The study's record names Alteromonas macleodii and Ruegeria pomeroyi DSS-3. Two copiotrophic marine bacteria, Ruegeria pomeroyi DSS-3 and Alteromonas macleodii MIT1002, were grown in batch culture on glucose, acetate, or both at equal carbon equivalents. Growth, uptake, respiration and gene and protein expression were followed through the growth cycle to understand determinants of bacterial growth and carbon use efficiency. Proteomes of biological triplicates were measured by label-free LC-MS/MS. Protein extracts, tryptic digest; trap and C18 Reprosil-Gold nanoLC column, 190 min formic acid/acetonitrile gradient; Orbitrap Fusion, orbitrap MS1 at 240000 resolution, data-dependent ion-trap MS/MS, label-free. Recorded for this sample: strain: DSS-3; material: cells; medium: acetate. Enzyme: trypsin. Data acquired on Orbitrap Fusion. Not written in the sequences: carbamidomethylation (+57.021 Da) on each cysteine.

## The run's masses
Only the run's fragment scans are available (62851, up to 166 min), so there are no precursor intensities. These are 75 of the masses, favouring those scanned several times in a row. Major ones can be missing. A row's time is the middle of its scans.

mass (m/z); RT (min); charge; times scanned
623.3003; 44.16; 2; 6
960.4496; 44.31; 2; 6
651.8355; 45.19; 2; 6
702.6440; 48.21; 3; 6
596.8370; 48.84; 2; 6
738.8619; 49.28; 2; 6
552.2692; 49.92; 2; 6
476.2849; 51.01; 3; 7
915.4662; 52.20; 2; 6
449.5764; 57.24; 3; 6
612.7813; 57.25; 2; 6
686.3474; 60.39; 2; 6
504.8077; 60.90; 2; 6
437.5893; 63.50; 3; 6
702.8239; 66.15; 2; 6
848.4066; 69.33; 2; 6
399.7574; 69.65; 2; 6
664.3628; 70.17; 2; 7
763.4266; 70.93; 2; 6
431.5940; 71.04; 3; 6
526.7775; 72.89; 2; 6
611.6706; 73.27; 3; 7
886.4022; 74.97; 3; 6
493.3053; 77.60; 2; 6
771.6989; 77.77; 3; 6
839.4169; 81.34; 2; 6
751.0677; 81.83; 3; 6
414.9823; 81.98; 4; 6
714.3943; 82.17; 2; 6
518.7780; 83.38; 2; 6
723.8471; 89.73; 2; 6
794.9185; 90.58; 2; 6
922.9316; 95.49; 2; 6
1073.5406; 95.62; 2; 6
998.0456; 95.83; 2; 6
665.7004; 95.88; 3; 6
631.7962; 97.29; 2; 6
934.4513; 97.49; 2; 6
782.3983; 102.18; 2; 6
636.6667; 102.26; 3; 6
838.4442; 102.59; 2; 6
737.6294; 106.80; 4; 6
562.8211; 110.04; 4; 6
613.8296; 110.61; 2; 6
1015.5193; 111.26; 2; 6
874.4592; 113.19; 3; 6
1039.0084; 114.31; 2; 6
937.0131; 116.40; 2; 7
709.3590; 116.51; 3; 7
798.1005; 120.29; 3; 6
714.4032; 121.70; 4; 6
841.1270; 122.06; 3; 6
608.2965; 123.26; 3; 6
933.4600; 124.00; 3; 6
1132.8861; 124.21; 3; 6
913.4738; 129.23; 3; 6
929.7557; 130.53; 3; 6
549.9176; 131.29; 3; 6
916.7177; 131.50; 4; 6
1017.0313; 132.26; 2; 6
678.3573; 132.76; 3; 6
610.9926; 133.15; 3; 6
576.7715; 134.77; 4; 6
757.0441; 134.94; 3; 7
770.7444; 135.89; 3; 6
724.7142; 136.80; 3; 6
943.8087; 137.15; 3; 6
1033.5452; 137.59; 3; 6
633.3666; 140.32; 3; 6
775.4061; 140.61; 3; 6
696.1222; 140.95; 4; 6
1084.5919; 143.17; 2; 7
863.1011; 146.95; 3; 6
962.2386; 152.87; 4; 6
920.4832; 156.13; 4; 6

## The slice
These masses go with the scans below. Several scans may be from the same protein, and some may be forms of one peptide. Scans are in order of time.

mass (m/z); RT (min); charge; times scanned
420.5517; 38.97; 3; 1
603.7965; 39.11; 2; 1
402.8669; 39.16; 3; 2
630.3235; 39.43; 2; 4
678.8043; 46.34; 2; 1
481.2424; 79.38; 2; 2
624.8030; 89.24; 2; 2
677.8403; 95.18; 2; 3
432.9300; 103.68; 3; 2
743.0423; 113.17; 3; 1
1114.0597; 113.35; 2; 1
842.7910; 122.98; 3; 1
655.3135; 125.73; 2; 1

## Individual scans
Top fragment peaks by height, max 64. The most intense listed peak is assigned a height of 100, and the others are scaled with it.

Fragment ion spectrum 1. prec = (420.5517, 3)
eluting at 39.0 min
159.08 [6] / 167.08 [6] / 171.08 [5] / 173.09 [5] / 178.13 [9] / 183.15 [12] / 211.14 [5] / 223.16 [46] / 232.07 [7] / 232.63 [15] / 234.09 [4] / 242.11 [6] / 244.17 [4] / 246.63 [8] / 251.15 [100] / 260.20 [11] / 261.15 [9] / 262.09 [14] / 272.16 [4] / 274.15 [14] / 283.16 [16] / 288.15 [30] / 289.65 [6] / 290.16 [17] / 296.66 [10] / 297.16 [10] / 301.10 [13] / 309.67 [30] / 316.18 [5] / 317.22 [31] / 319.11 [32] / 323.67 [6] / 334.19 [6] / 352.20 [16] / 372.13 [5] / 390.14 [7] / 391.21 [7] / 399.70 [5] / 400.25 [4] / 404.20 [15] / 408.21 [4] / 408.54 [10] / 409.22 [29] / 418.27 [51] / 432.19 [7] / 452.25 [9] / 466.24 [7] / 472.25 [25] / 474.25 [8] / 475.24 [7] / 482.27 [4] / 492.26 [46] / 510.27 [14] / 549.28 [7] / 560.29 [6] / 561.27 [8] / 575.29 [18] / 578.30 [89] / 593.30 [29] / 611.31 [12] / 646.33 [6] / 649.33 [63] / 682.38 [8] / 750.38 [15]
Assignments: 159.08 internal-TG | 173.09 internal-TA | 223.16 a2 | 232.07 internal-AC | 234.09 internal-CT-CO | 246.63 b5-H2O^2+ | 251.15 b2 | 260.20 y2 | 262.09 internal-CT | 272.16 internal-LTG | 289.65 y5^2+ | 297.16 b6-H2O^2+ | 301.10 internal-CTG-H2O | 317.22 y3 | 319.11 internal-CTG | 334.19 b3-H2O | 352.20 b3 | 390.14 internal-ACTG | 391.21 b4-H2O | 400.25 y4-H2O | 409.22 b4 | 418.27 y4 | 432.19 internal-CTGI | 482.27 a5 | 492.26 b5-H2O | 510.27 b5 | 560.29 y5-H2O | 561.27 y5-NH3 | 578.30 y5 | 593.30 b6-H2O | 611.31 b6 | 649.33 y6 | 750.38 y7
Candidate sequences: {"HLTGTTACTGIK": 0.99}
Protein: BNR/Asp-box repeat domain protein (SPO2210, Q5LRB9)

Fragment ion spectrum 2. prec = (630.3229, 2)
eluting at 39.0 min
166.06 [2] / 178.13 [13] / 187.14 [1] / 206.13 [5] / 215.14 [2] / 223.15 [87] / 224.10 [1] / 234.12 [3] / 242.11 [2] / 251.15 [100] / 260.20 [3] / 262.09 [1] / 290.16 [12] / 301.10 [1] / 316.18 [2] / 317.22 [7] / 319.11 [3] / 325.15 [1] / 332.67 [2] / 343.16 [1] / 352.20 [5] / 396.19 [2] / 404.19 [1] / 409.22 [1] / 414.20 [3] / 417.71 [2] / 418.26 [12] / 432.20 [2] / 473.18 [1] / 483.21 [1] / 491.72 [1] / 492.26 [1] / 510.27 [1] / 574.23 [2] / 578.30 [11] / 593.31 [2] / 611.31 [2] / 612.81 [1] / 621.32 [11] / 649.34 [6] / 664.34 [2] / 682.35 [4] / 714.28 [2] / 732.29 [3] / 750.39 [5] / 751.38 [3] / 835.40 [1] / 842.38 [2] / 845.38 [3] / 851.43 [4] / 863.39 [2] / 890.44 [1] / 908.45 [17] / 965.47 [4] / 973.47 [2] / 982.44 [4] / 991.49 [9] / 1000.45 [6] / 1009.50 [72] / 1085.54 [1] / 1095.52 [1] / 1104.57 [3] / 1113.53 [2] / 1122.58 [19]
Same neutral mass as scan 1, at another charge and at about the same time. Recurring here: scan 1's b4, b5, b6, y2, y3, y4, y5 and y6.
Assignments: 187.14 internal-LT-CO | 215.14 internal-LT | 223.15 a2 | 251.15 b2 | 260.20 y2 | 262.09 internal-CT | 301.10 internal-CTG-H2O | 317.22 y3 | 319.11 internal-CTG | 332.67 b7-H2O^2+ | 352.20 b3 | 409.22 b4 | 417.71 y8-NH3^2+ | 418.26 y4 | 491.72 b10-H2O^2+ | 492.26 b5-H2O | 510.27 b5 | 578.30 y5 | 593.31 b6-H2O | 611.31 b6 | 621.32 parent-H2O^2+ | 649.34 y6 | 664.34 b7-H2O | 682.35 b7 | 842.38 b8 | 851.43 y8 | 890.44 y9-H2O | 908.45 y9 | 982.44 b10-H2O | 991.49 y10-H2O | 1000.45 b10 | 1009.50 y10 | 1085.54 a11 | 1095.52 b11-H2O | 1104.57 y11-H2O | 1113.53 b11 | 1122.58 y11
Candidate sequences: {"HLTGTTACTGIK": 0.99}
Protein: BNR/Asp-box repeat domain protein (SPO2210, Q5LRB9)

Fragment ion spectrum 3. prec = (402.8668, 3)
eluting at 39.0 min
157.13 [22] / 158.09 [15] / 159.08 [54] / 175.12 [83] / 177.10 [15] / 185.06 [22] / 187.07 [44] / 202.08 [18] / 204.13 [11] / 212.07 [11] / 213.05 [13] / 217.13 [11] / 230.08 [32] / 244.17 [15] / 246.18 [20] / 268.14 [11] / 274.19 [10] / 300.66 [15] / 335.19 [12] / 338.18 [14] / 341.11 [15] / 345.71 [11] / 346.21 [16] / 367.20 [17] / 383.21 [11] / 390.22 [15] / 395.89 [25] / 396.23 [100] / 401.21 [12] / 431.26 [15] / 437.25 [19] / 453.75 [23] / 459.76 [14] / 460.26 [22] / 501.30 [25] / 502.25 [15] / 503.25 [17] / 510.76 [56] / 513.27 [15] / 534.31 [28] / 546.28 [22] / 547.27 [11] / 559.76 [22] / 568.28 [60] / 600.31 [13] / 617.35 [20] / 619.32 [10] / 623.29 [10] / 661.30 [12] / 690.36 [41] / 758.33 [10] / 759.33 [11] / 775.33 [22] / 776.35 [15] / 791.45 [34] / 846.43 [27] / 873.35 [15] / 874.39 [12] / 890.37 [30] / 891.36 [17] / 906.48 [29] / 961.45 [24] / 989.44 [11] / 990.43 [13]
Assignments: 159.08 a2 | 187.07 b2 | 246.18 y2 | 396.23 y7^2+ | 431.26 y4 | 453.75 y8^2+ | 502.25 y9-NH3^2+ | 510.76 y9^2+ | 559.76 y10-NH3^2+ | 568.28 y10^2+ | 758.33 b7-H2O | 791.45 y7 | 906.48 y8
Candidate sequences: {"ADNDGFRANVK": 0.99}
Protein: BNR/Asp-box repeat domain protein (SPO2210, Q5LRB9)

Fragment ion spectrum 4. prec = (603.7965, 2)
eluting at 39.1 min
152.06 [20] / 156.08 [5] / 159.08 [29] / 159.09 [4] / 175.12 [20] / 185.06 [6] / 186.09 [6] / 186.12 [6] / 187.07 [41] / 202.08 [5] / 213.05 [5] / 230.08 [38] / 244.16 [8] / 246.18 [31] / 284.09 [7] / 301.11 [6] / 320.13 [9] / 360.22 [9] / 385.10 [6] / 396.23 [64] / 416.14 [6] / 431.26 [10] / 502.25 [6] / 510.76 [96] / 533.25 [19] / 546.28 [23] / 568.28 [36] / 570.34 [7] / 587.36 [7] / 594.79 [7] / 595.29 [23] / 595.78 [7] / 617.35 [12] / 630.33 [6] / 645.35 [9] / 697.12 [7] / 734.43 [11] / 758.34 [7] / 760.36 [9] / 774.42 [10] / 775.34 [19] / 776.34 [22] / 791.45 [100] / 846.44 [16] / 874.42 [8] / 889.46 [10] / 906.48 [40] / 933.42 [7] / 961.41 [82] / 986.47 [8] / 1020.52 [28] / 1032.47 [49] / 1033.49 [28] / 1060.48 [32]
The same neutral mass as scan 3, at another charge and at about the same time. Recurring here: scan 3's b2, y2, y4, y7, y7^2+, y8, y9^2+ and y10^2+.
Assignments: 159.08 a2 | 186.09 internal-AN | 187.07 b2 | 202.08 internal-DN-CO | 230.08 internal-DN | 246.18 y2 | 284.09 b3-NH3 | 301.11 b3 | 360.22 y3 | 396.23 y7^2+ | 416.14 b4 | 431.26 y4 | 502.25 y9-NH3^2+ | 510.76 y9^2+ | 568.28 y10^2+ | 587.36 y5 | 594.79 parent-H2O^2+ | 595.29 parent-NH3^2+ | 734.43 y6 | 774.42 y7-NH3 | 791.45 y7 | 889.46 y8-NH3 | 906.48 y8 | 933.42 a9 | 961.41 b9 | 1020.52 y9 | 1060.48 b10
Candidate sequences: {"ADNDGFRANVK": 0.99}
Protein: BNR/Asp-box repeat domain protein (SPO2210, Q5LRB9)

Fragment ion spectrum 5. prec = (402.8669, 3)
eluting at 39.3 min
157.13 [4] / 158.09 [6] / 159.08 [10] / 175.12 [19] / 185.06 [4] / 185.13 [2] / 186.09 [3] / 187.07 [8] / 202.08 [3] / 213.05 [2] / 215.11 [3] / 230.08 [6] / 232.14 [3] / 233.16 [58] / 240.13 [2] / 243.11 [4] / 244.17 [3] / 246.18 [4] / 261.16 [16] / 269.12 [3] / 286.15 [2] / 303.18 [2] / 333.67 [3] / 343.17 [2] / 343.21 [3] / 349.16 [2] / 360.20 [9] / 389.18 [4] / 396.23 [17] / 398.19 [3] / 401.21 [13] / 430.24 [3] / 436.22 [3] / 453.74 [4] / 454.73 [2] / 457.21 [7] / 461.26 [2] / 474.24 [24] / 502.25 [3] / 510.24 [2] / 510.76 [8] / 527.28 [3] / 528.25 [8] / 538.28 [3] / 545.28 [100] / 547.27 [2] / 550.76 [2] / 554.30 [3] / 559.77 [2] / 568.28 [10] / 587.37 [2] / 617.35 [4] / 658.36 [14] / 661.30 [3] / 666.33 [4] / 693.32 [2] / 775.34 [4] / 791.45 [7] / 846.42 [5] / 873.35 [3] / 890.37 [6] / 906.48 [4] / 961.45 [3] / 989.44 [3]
The same precursor as scan 3 and at about the same time. The peaks in common include that scan's b2, y2, y7, y7^2+, y8, y8^2+, y9^2+ and y10^2+.
Assignments: 159.08 a2 | 187.07 b2 | 246.18 y2 | 396.23 y7^2+ | 453.74 y8^2+ | 502.25 y9-NH3^2+ | 510.76 y9^2+ | 559.77 y10-NH3^2+ | 568.28 y10^2+ | 587.37 y5 | 791.45 y7 | 906.48 y8
Candidate sequences: {"ADNDGFRANVK": 0.99}
Protein: BNR/Asp-box repeat domain protein (SPO2210, Q5LRB9)

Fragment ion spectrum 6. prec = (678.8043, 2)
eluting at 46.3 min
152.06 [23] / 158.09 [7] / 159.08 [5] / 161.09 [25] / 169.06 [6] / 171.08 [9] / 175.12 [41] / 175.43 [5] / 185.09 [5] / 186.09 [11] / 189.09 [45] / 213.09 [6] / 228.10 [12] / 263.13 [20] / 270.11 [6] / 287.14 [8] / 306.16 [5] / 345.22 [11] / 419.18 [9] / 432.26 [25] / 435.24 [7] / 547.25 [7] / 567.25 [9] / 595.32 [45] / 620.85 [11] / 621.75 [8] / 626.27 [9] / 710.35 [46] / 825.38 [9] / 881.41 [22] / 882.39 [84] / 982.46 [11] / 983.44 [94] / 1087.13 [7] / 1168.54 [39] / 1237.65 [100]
Assignments: 158.09 y1-NH3 | 159.08 internal-TG | 161.09 a2 | 171.08 b2-H2O | 175.12 y1 | 186.09 internal-GQ | 189.09 b2 | 228.10 b3-H2O | 287.14 internal-TGQ | 345.22 y3 | 432.26 y4 | 547.25 y10-H2O^2+ | 595.32 y5 | 710.35 y6 | 825.38 y7 | 882.39 y8 | 983.44 y9
Candidate sequences: {"STGQTGN(deam)DYSGIR": 0.99}
Protein: BNR/Asp-box repeat domain protein (SPO2210, Q5LRB9)

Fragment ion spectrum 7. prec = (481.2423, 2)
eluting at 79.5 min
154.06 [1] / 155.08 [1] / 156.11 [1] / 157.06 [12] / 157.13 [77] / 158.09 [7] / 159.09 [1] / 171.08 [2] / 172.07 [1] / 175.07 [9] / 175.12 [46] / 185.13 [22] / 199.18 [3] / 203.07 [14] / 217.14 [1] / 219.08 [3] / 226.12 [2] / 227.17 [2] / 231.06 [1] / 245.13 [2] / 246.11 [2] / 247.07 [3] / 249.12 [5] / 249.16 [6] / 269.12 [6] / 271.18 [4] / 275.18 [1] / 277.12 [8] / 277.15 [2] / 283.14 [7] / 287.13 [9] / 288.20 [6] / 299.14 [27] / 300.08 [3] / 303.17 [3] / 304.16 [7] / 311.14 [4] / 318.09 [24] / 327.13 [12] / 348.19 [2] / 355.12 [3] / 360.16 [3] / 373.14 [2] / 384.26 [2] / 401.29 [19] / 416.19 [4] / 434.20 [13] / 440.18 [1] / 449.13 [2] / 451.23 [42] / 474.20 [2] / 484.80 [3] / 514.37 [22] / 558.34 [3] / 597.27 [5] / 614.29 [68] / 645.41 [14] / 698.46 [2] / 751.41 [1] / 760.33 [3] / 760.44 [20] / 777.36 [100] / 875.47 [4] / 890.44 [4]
Assignments: 157.13 a2 | 158.09 y1-NH3 | 175.12 y1 | 185.13 b2 | 249.12 internal-FE-CO | 249.16 internal-LY-CO | 277.12 internal-FE | 277.15 internal-LY | 283.14 internal-YF-CO | 287.13 y2-NH3 | 299.14 y4-NH3^2+ | 304.16 y2 | 311.14 internal-YF | 327.13 internal-YY | 348.19 b3 | 434.20 y3-NH3 | 440.18 internal-YFE | 451.23 y3 | 474.20 internal-YYF | 597.27 y4-NH3 | 614.29 y4 | 760.33 y5-NH3 | 777.36 y5 | 890.44 y6
Candidate sequences: {"ALYYFER": 0.99}
Protein: BNR/Asp-box repeat domain protein (SPO2210, Q5LRB9)

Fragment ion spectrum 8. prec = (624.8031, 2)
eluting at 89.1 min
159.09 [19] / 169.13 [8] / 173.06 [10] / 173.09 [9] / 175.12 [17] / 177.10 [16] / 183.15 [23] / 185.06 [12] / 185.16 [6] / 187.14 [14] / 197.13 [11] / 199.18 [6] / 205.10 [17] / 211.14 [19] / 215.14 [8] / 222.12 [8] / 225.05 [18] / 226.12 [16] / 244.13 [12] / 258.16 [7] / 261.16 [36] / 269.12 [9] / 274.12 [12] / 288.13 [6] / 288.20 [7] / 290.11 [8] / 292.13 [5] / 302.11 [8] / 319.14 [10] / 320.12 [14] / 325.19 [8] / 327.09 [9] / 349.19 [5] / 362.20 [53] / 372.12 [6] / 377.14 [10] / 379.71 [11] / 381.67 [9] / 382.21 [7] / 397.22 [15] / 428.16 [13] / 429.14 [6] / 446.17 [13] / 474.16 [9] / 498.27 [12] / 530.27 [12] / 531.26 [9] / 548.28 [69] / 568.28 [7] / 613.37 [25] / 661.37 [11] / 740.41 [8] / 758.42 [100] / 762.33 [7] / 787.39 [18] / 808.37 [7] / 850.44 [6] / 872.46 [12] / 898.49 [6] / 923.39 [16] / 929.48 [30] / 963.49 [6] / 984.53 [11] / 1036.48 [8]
Assignments: 159.09 W immonium | 173.06 b2 | 177.10 internal-GF-CO | 183.15 internal-PI-CO | 205.10 internal-GF | 211.14 internal-PI | 244.13 y2-NH3 | 261.16 y2 | 269.12 internal-GNP | 288.13 internal-WT | 292.13 a3 | 302.11 b3-H2O | 319.14 internal-FGN | 320.12 b3 | 325.19 internal-NPI | 362.20 y3 | 377.14 b4 | 379.71 y6^2+ | 397.22 internal-PIW | 474.16 b5-NH3 | 498.27 internal-PIWT | 530.27 y4-H2O | 548.28 y4 | 661.37 y5 | 740.41 y6-H2O | 758.42 y6 | 872.46 y7 | 929.48 y8
Candidate sequences: {"DGFGNPIWTNK": 0.99}
Protein: BNR/Asp-box repeat domain protein (SPO2210, Q5LRB9)

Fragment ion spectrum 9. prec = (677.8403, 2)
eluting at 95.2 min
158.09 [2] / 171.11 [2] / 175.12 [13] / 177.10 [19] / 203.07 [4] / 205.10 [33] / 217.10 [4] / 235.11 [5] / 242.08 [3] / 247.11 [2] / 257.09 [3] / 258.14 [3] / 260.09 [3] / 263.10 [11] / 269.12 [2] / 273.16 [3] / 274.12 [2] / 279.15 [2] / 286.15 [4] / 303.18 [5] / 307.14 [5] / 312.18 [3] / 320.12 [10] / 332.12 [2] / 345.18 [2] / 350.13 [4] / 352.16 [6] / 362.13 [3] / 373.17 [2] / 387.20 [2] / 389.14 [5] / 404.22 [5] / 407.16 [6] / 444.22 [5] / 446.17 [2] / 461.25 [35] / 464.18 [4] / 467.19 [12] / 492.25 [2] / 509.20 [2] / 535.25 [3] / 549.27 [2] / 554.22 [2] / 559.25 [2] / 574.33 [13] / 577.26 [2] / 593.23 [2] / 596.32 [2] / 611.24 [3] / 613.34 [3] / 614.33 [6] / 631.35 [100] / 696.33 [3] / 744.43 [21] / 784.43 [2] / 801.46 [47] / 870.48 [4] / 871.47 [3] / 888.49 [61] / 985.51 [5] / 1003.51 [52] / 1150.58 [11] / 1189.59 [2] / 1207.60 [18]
Assignments: 158.09 y1-NH3 | 171.11 internal-GI | 175.12 y1 | 177.10 a2 | 203.07 internal-DS | 205.10 b2 | 235.11 internal-FD-CO | 242.08 internal-DSG-H2O | 258.14 internal-SGI | 260.09 internal-DSG | 263.10 internal-FD | 286.15 y2-NH3 | 303.18 y2 | 320.12 internal-GFD | 332.12 internal-FDS-H2O | 350.13 internal-FDS | 352.16 b3 | 373.17 internal-DSGI | 387.20 y3-NH3 | 404.22 y3 | 407.16 internal-GFDS | 444.22 y4-NH3 | 461.25 y4 | 467.19 b4 | 554.22 b5 | 574.33 y5 | 593.23 b6-H2O | 611.24 b6 | 613.34 y6-H2O | 614.33 y6-NH3 | 631.35 y6 | 744.43 y7 | 784.43 y8-NH3 | 801.46 y8 | 870.48 y9-H2O | 888.49 y9 | 985.51 y10-H2O | 1003.51 y10 | 1150.58 y11 | 1189.59 y12-H2O | 1207.60 y12
Candidate sequences: {"FGFDSGIGLGTQR": 0.99}
Protein: BNR/Asp-box repeat domain protein (SPO2210, Q5LRB9)

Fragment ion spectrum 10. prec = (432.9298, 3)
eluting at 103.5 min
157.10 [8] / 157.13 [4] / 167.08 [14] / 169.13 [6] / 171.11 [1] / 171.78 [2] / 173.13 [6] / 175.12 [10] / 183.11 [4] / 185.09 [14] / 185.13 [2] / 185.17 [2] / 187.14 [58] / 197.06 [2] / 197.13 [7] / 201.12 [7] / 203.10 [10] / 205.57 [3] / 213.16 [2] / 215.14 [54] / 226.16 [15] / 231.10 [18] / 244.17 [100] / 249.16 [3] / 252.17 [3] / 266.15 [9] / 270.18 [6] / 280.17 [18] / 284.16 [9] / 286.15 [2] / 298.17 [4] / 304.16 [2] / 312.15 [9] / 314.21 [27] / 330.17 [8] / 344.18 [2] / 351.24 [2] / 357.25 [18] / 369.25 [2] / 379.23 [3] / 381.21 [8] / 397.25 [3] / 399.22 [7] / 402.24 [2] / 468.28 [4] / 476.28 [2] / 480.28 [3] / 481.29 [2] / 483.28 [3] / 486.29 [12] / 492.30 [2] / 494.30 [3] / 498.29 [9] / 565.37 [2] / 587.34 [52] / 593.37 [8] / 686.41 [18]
Assignments: 157.10 internal-PS-CO | 167.08 internal-PS-H2O | 173.13 internal-SI-CO | 183.11 internal-SI-H2O | 185.09 internal-PS | 185.17 internal-IV-CO | 187.14 a2 | 197.13 b2-H2O | 201.12 internal-SI | 203.10 internal-TE-CO | 213.16 internal-IV | 215.14 b2 | 226.16 y2-H2O | 231.10 internal-TE | 244.17 y2 | 266.15 internal-VPS-H2O | 280.17 internal-PSI-H2O | 284.16 internal-VPS | 298.17 internal-PSI | 312.15 internal-VTE-H2O | 314.21 b3 | 330.17 internal-VTE | 344.18 internal-TEL | 357.25 y3 | 397.25 internal-IVPS | 468.28 y4-H2O | 480.28 b5-H2O | 483.28 y9-H2O^2+ | 486.29 y4 | 492.30 y9^2+ | 498.29 b5 | 587.34 y5 | 593.37 b6-H2O | 686.41 y6
Candidate sequences: {"TIVPSIVTELPK": 0.99}
Protein: BNR/Asp-box repeat domain protein (SPO2210, Q5LRB9)

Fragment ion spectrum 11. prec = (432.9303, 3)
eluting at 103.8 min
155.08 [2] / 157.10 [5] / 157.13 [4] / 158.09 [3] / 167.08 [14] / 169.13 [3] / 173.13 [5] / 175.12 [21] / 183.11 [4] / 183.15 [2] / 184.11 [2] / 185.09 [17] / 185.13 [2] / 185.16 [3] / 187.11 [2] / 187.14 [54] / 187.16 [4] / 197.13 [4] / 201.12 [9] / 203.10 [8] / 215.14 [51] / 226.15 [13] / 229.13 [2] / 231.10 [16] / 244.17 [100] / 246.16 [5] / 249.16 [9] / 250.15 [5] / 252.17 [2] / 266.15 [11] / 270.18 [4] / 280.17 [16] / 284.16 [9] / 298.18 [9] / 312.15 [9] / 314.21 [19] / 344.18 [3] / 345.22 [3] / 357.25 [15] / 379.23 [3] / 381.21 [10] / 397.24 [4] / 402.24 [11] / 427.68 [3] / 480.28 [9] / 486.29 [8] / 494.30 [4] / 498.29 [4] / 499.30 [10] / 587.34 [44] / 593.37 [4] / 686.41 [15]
Same precursor as scan 10 and at about the same time. Shared peaks include scan 10's b2, b3, b5, y2, y3, y4, y5 and y6.
Assignments: 157.10 internal-PS-CO | 167.08 internal-PS-H2O | 173.13 internal-SI-CO | 183.11 internal-SI-H2O | 185.09 internal-PS | 187.14 a2 | 197.13 b2-H2O | 201.12 internal-SI | 203.10 internal-TE-CO | 215.14 b2 | 226.15 y2-H2O | 231.10 internal-TE | 244.17 y2 | 266.15 internal-VPS-H2O | 280.17 internal-PSI-H2O | 284.16 internal-VPS | 298.18 internal-PSI | 314.21 b3 | 344.18 internal-TEL | 357.25 y3 | 397.24 internal-IVPS | 480.28 b5-H2O | 486.29 y4 | 498.29 b5 | 587.34 y5 | 593.37 b6-H2O | 686.41 y6
Candidate sequences: {"TIVPSIVTELPK": 0.99}
Protein: BNR/Asp-box repeat domain protein (SPO2210, Q5LRB9)

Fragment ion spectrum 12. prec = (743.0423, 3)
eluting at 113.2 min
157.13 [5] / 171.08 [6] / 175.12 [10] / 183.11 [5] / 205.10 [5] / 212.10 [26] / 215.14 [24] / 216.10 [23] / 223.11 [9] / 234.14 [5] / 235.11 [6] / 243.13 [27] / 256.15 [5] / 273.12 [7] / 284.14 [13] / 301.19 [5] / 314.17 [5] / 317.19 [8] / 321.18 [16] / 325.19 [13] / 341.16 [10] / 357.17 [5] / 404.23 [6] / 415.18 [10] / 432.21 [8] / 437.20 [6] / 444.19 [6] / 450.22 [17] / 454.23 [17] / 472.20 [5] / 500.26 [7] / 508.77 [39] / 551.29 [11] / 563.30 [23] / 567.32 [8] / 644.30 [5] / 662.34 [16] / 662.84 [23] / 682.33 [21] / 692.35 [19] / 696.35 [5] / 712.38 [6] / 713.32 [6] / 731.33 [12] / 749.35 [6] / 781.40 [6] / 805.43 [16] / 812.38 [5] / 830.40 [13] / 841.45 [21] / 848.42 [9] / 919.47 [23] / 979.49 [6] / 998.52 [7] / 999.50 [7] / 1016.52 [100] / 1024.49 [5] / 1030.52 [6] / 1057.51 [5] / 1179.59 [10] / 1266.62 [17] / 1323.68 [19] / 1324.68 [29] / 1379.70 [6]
Assignments: 205.10 internal-GF | 212.10 internal-PN | 215.14 a2 | 234.14 y2 | 243.13 b2 | 314.17 b3 | 321.18 y3 | 325.19 internal-PNL | 432.21 y4-H2O | 450.22 y4 | 454.23 internal-PNLE | 508.77 y9^2+ | 563.30 y5 | 567.32 internal-PNLEI | 644.30 b7-H2O | 692.35 y6 | 696.35 internal-PNLEIE | 731.33 b8-H2O | 749.35 b8 | 805.43 y7 | 830.40 b9-H2O | 848.42 b9 | 919.47 y8 | 998.52 y9-H2O | 999.50 y9-NH3 | 1016.52 y9 | 1030.52 b11-H2O | 1057.51 y20^2+ | 1179.59 y10 | 1266.62 y11 | 1379.70 y12
Candidate sequences: {"LEAGFGSSVLSYPNLEIESSK": 0.99}
Protein: BNR/Asp-box repeat domain protein (SPO2210, Q5LRB9)

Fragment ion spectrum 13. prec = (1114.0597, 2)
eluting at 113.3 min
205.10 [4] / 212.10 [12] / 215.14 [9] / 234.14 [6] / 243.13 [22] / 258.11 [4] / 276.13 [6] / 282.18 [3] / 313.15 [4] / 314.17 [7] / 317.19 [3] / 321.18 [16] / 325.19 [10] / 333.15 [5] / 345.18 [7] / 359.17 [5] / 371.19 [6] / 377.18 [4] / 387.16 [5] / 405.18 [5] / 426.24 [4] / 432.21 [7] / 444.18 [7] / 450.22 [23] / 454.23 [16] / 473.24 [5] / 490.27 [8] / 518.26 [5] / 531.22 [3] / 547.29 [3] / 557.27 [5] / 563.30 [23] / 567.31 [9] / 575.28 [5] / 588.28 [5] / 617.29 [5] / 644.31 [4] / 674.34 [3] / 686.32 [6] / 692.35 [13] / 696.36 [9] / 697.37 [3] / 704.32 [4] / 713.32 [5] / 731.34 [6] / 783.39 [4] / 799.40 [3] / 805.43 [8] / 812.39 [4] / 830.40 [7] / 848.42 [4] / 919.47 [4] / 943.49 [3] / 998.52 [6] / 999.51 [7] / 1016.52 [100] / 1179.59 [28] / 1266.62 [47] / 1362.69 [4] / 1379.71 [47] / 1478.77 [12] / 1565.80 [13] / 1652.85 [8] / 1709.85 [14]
Same neutral mass as scan 12, in a different charge state and at about the same time. Shared peaks include scan 12's y5, y6, y7, y8, y9, y10, y11 and y12.
Assignments: 205.10 internal-GF | 212.10 internal-PN | 215.14 a2 | 234.14 y2 | 243.13 b2 | 258.11 internal-EAG | 276.13 internal-AGF | 314.17 b3 | 321.18 y3 | 325.19 internal-PNL | 333.15 internal-AGFG | 371.19 b4 | 405.18 internal-EAGF | 432.21 y4-H2O | 450.22 y4 | 454.23 internal-PNLE | 490.27 a5 | 518.26 b5 | 547.29 a6 | 557.27 b6-H2O | 563.30 y5 | 567.31 internal-PNLEI | 575.28 b6 | 644.31 b7-H2O | 674.34 y6-H2O | 692.35 y6 | 696.36 internal-PNLEIE | 731.34 b8-H2O | 805.43 y7 | 830.40 b9-H2O | 848.42 b9 | 919.47 y8 | 943.49 b10-H2O | 998.52 y9-H2O | 1016.52 y9 | 1179.59 y10 | 1266.62 y11 | 1362.69 y12-NH3 | 1379.71 y12 | 1478.77 y13 | 1565.80 y14 | 1652.85 y15 | 1709.85 y16
Candidate sequences: {"LEAGFGSSVLSYPNLEIESSK": 0.99}
Protein: BNR/Asp-box repeat domain protein (SPO2210, Q5LRB9)

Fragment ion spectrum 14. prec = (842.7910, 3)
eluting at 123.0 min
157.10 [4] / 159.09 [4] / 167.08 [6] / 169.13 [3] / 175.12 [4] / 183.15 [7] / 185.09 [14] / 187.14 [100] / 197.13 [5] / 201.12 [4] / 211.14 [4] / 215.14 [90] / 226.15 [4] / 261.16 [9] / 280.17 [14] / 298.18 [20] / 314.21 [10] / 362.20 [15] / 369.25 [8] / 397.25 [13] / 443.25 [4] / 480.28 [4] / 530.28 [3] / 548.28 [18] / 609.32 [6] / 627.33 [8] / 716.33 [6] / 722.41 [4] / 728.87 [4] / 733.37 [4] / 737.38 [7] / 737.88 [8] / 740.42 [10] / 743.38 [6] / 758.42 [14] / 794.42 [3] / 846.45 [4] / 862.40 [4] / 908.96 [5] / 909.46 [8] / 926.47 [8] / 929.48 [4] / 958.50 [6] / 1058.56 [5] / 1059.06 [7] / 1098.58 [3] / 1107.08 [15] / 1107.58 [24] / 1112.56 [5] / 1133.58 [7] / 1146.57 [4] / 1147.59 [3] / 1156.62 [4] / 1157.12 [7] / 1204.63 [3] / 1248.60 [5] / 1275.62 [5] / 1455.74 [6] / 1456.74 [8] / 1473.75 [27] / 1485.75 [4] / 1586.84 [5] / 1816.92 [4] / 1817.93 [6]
Compared with scan 11, the neutral mass is about 1229.58 Da heavier. The peaks in common include scan 11's b2 and b3. Moved by the same mass: scan 11's y2 to 1473.75 (y13 here), y3 to 1586.84 (y14 here), y5 to 1816.92 (y16 here).
Assignments: 157.10 internal-PS-CO | 159.09 W immonium | 167.08 internal-PS-H2O | 183.15 internal-LP-CO | 185.09 internal-PS | 187.14 a2 | 197.13 b2-H2O | 201.12 internal-SI | 211.14 internal-LP | 215.14 b2 | 226.15 internal-PK | 261.16 y2 | 280.17 internal-PSI-H2O | 298.18 internal-PSI | 314.21 b3 | 362.20 y3 | 397.25 internal-IVPS | 443.25 internal-IVTE | 480.28 b5-H2O | 530.28 y4-H2O | 548.28 y4 | 627.33 internal-PSIVTE | 737.38 y13^2+ | 737.88 y13^2+ iso1 | 758.42 y6 | 908.96 y16^2+ | 909.46 y16^2+ iso1 | 929.48 y8 | 958.50 y17^2+ | 1058.56 y19^2+ | 1059.06 y19^2+ iso1 | 1107.08 y20^2+ | 1107.58 y20^2+ iso1 | 1133.58 y10 | 1156.62 y21^2+ | 1157.12 y21^2+ iso1 | 1248.60 y11 | 1455.74 y13-H2O | 1456.74 y13-H2O iso1 | 1473.75 y13 | 1586.84 y14 | 1816.92 y16 | 1817.93 y16 iso1
Candidate sequences: {"TIVPSIVTELPKDGFGNPIWTNK": 0.99}
Protein: BNR/Asp-box repeat domain protein (SPO2210, Q5LRB9)
Likely co-fragmented peptide: KAPIENWIQLAMDR [z=2] - 175.12 y1 | 733.37 y6 | 846.45 y7 | 1146.57 y9 | 1275.62 y10 | 1485.75 y12

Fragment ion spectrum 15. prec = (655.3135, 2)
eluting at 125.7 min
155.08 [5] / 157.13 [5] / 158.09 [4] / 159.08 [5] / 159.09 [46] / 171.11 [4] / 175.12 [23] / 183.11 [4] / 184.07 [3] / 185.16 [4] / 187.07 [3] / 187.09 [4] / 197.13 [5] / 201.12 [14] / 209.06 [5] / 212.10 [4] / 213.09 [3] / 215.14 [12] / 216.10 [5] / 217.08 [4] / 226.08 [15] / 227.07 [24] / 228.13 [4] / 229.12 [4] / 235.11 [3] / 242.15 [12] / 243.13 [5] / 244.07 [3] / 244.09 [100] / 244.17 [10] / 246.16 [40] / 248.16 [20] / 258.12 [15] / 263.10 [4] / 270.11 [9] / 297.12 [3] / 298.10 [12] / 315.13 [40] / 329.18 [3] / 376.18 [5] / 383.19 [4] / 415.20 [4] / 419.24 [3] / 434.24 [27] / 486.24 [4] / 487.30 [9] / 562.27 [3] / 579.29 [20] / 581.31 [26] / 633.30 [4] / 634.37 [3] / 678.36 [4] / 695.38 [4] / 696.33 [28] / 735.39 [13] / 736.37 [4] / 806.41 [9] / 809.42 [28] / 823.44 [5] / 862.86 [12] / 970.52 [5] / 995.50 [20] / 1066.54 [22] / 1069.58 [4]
Assignments: 159.09 W immonium | 201.12 internal-ID-CO | 216.10 a2 | 226.08 b2-H2O | 227.07 b2-NH3 | 229.12 internal-ID | 235.11 internal-DF-CO | 244.09 b2 | 248.16 y2 | 258.12 internal-AW | 263.10 internal-DF | 297.12 b3-H2O | 298.10 b3-NH3 | 315.13 b3 | 415.20 internal-WID | 434.24 y3 | 486.24 internal-AWID | 562.27 internal-WIDF | 581.31 y4 | 696.33 y5 | 809.42 y6 | 995.50 y7 | 1066.54 y8
Candidate sequences: {"DQAWIDFWTK": 0.99}
Protein: BNR/Asp-box repeat domain protein (SPO2210, Q5LRB9)

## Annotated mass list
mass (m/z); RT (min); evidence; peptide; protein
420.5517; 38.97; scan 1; HLTGTTACTGIK; BNR/Asp-box repeat domain protein (Q5LRB9)
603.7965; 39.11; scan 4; ADNDGFRANVK; BNR/Asp-box repeat domain protein (Q5LRB9)
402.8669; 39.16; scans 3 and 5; ADNDGFRANVK; BNR/Asp-box repeat domain protein (Q5LRB9)
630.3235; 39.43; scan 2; HLTGTTACTGIK; BNR/Asp-box repeat domain protein (Q5LRB9)
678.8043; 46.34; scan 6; STGQTGN(deam)DYSGIR; BNR/Asp-box repeat domain protein (Q5LRB9)
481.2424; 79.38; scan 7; ALYYFER; BNR/Asp-box repeat domain protein (Q5LRB9)
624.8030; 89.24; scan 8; DGFGNPIWTNK; BNR/Asp-box repeat domain protein (Q5LRB9)
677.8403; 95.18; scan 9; FGFDSGIGLGTQR; BNR/Asp-box repeat domain protein (Q5LRB9)
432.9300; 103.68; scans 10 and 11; TIVPSIVTELPK; BNR/Asp-box repeat domain protein (Q5LRB9)
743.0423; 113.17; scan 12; LEAGFGSSVLSYPNLEIESSK; BNR/Asp-box repeat domain protein (Q5LRB9)
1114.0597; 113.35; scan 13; LEAGFGSSVLSYPNLEIESSK; BNR/Asp-box repeat domain protein (Q5LRB9)
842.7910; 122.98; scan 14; TIVPSIVTELPKDGFGNPIWTNK; BNR/Asp-box repeat domain protein (Q5LRB9)
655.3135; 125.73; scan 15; DQAWIDFWTK; BNR/Asp-box repeat domain protein (Q5LRB9)

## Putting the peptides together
- Scans 1, 2, 3, 4, 5, 6, 7, 8, 9, 10, 11, 12, 13, 14 and 15: 10 peptides of BNR/Asp-box repeat domain protein (SPO2210, Q5LRB9). These scans cover residues 459-471, 578-629, 634-656, 661-672 and 681-690 of its 716 residues.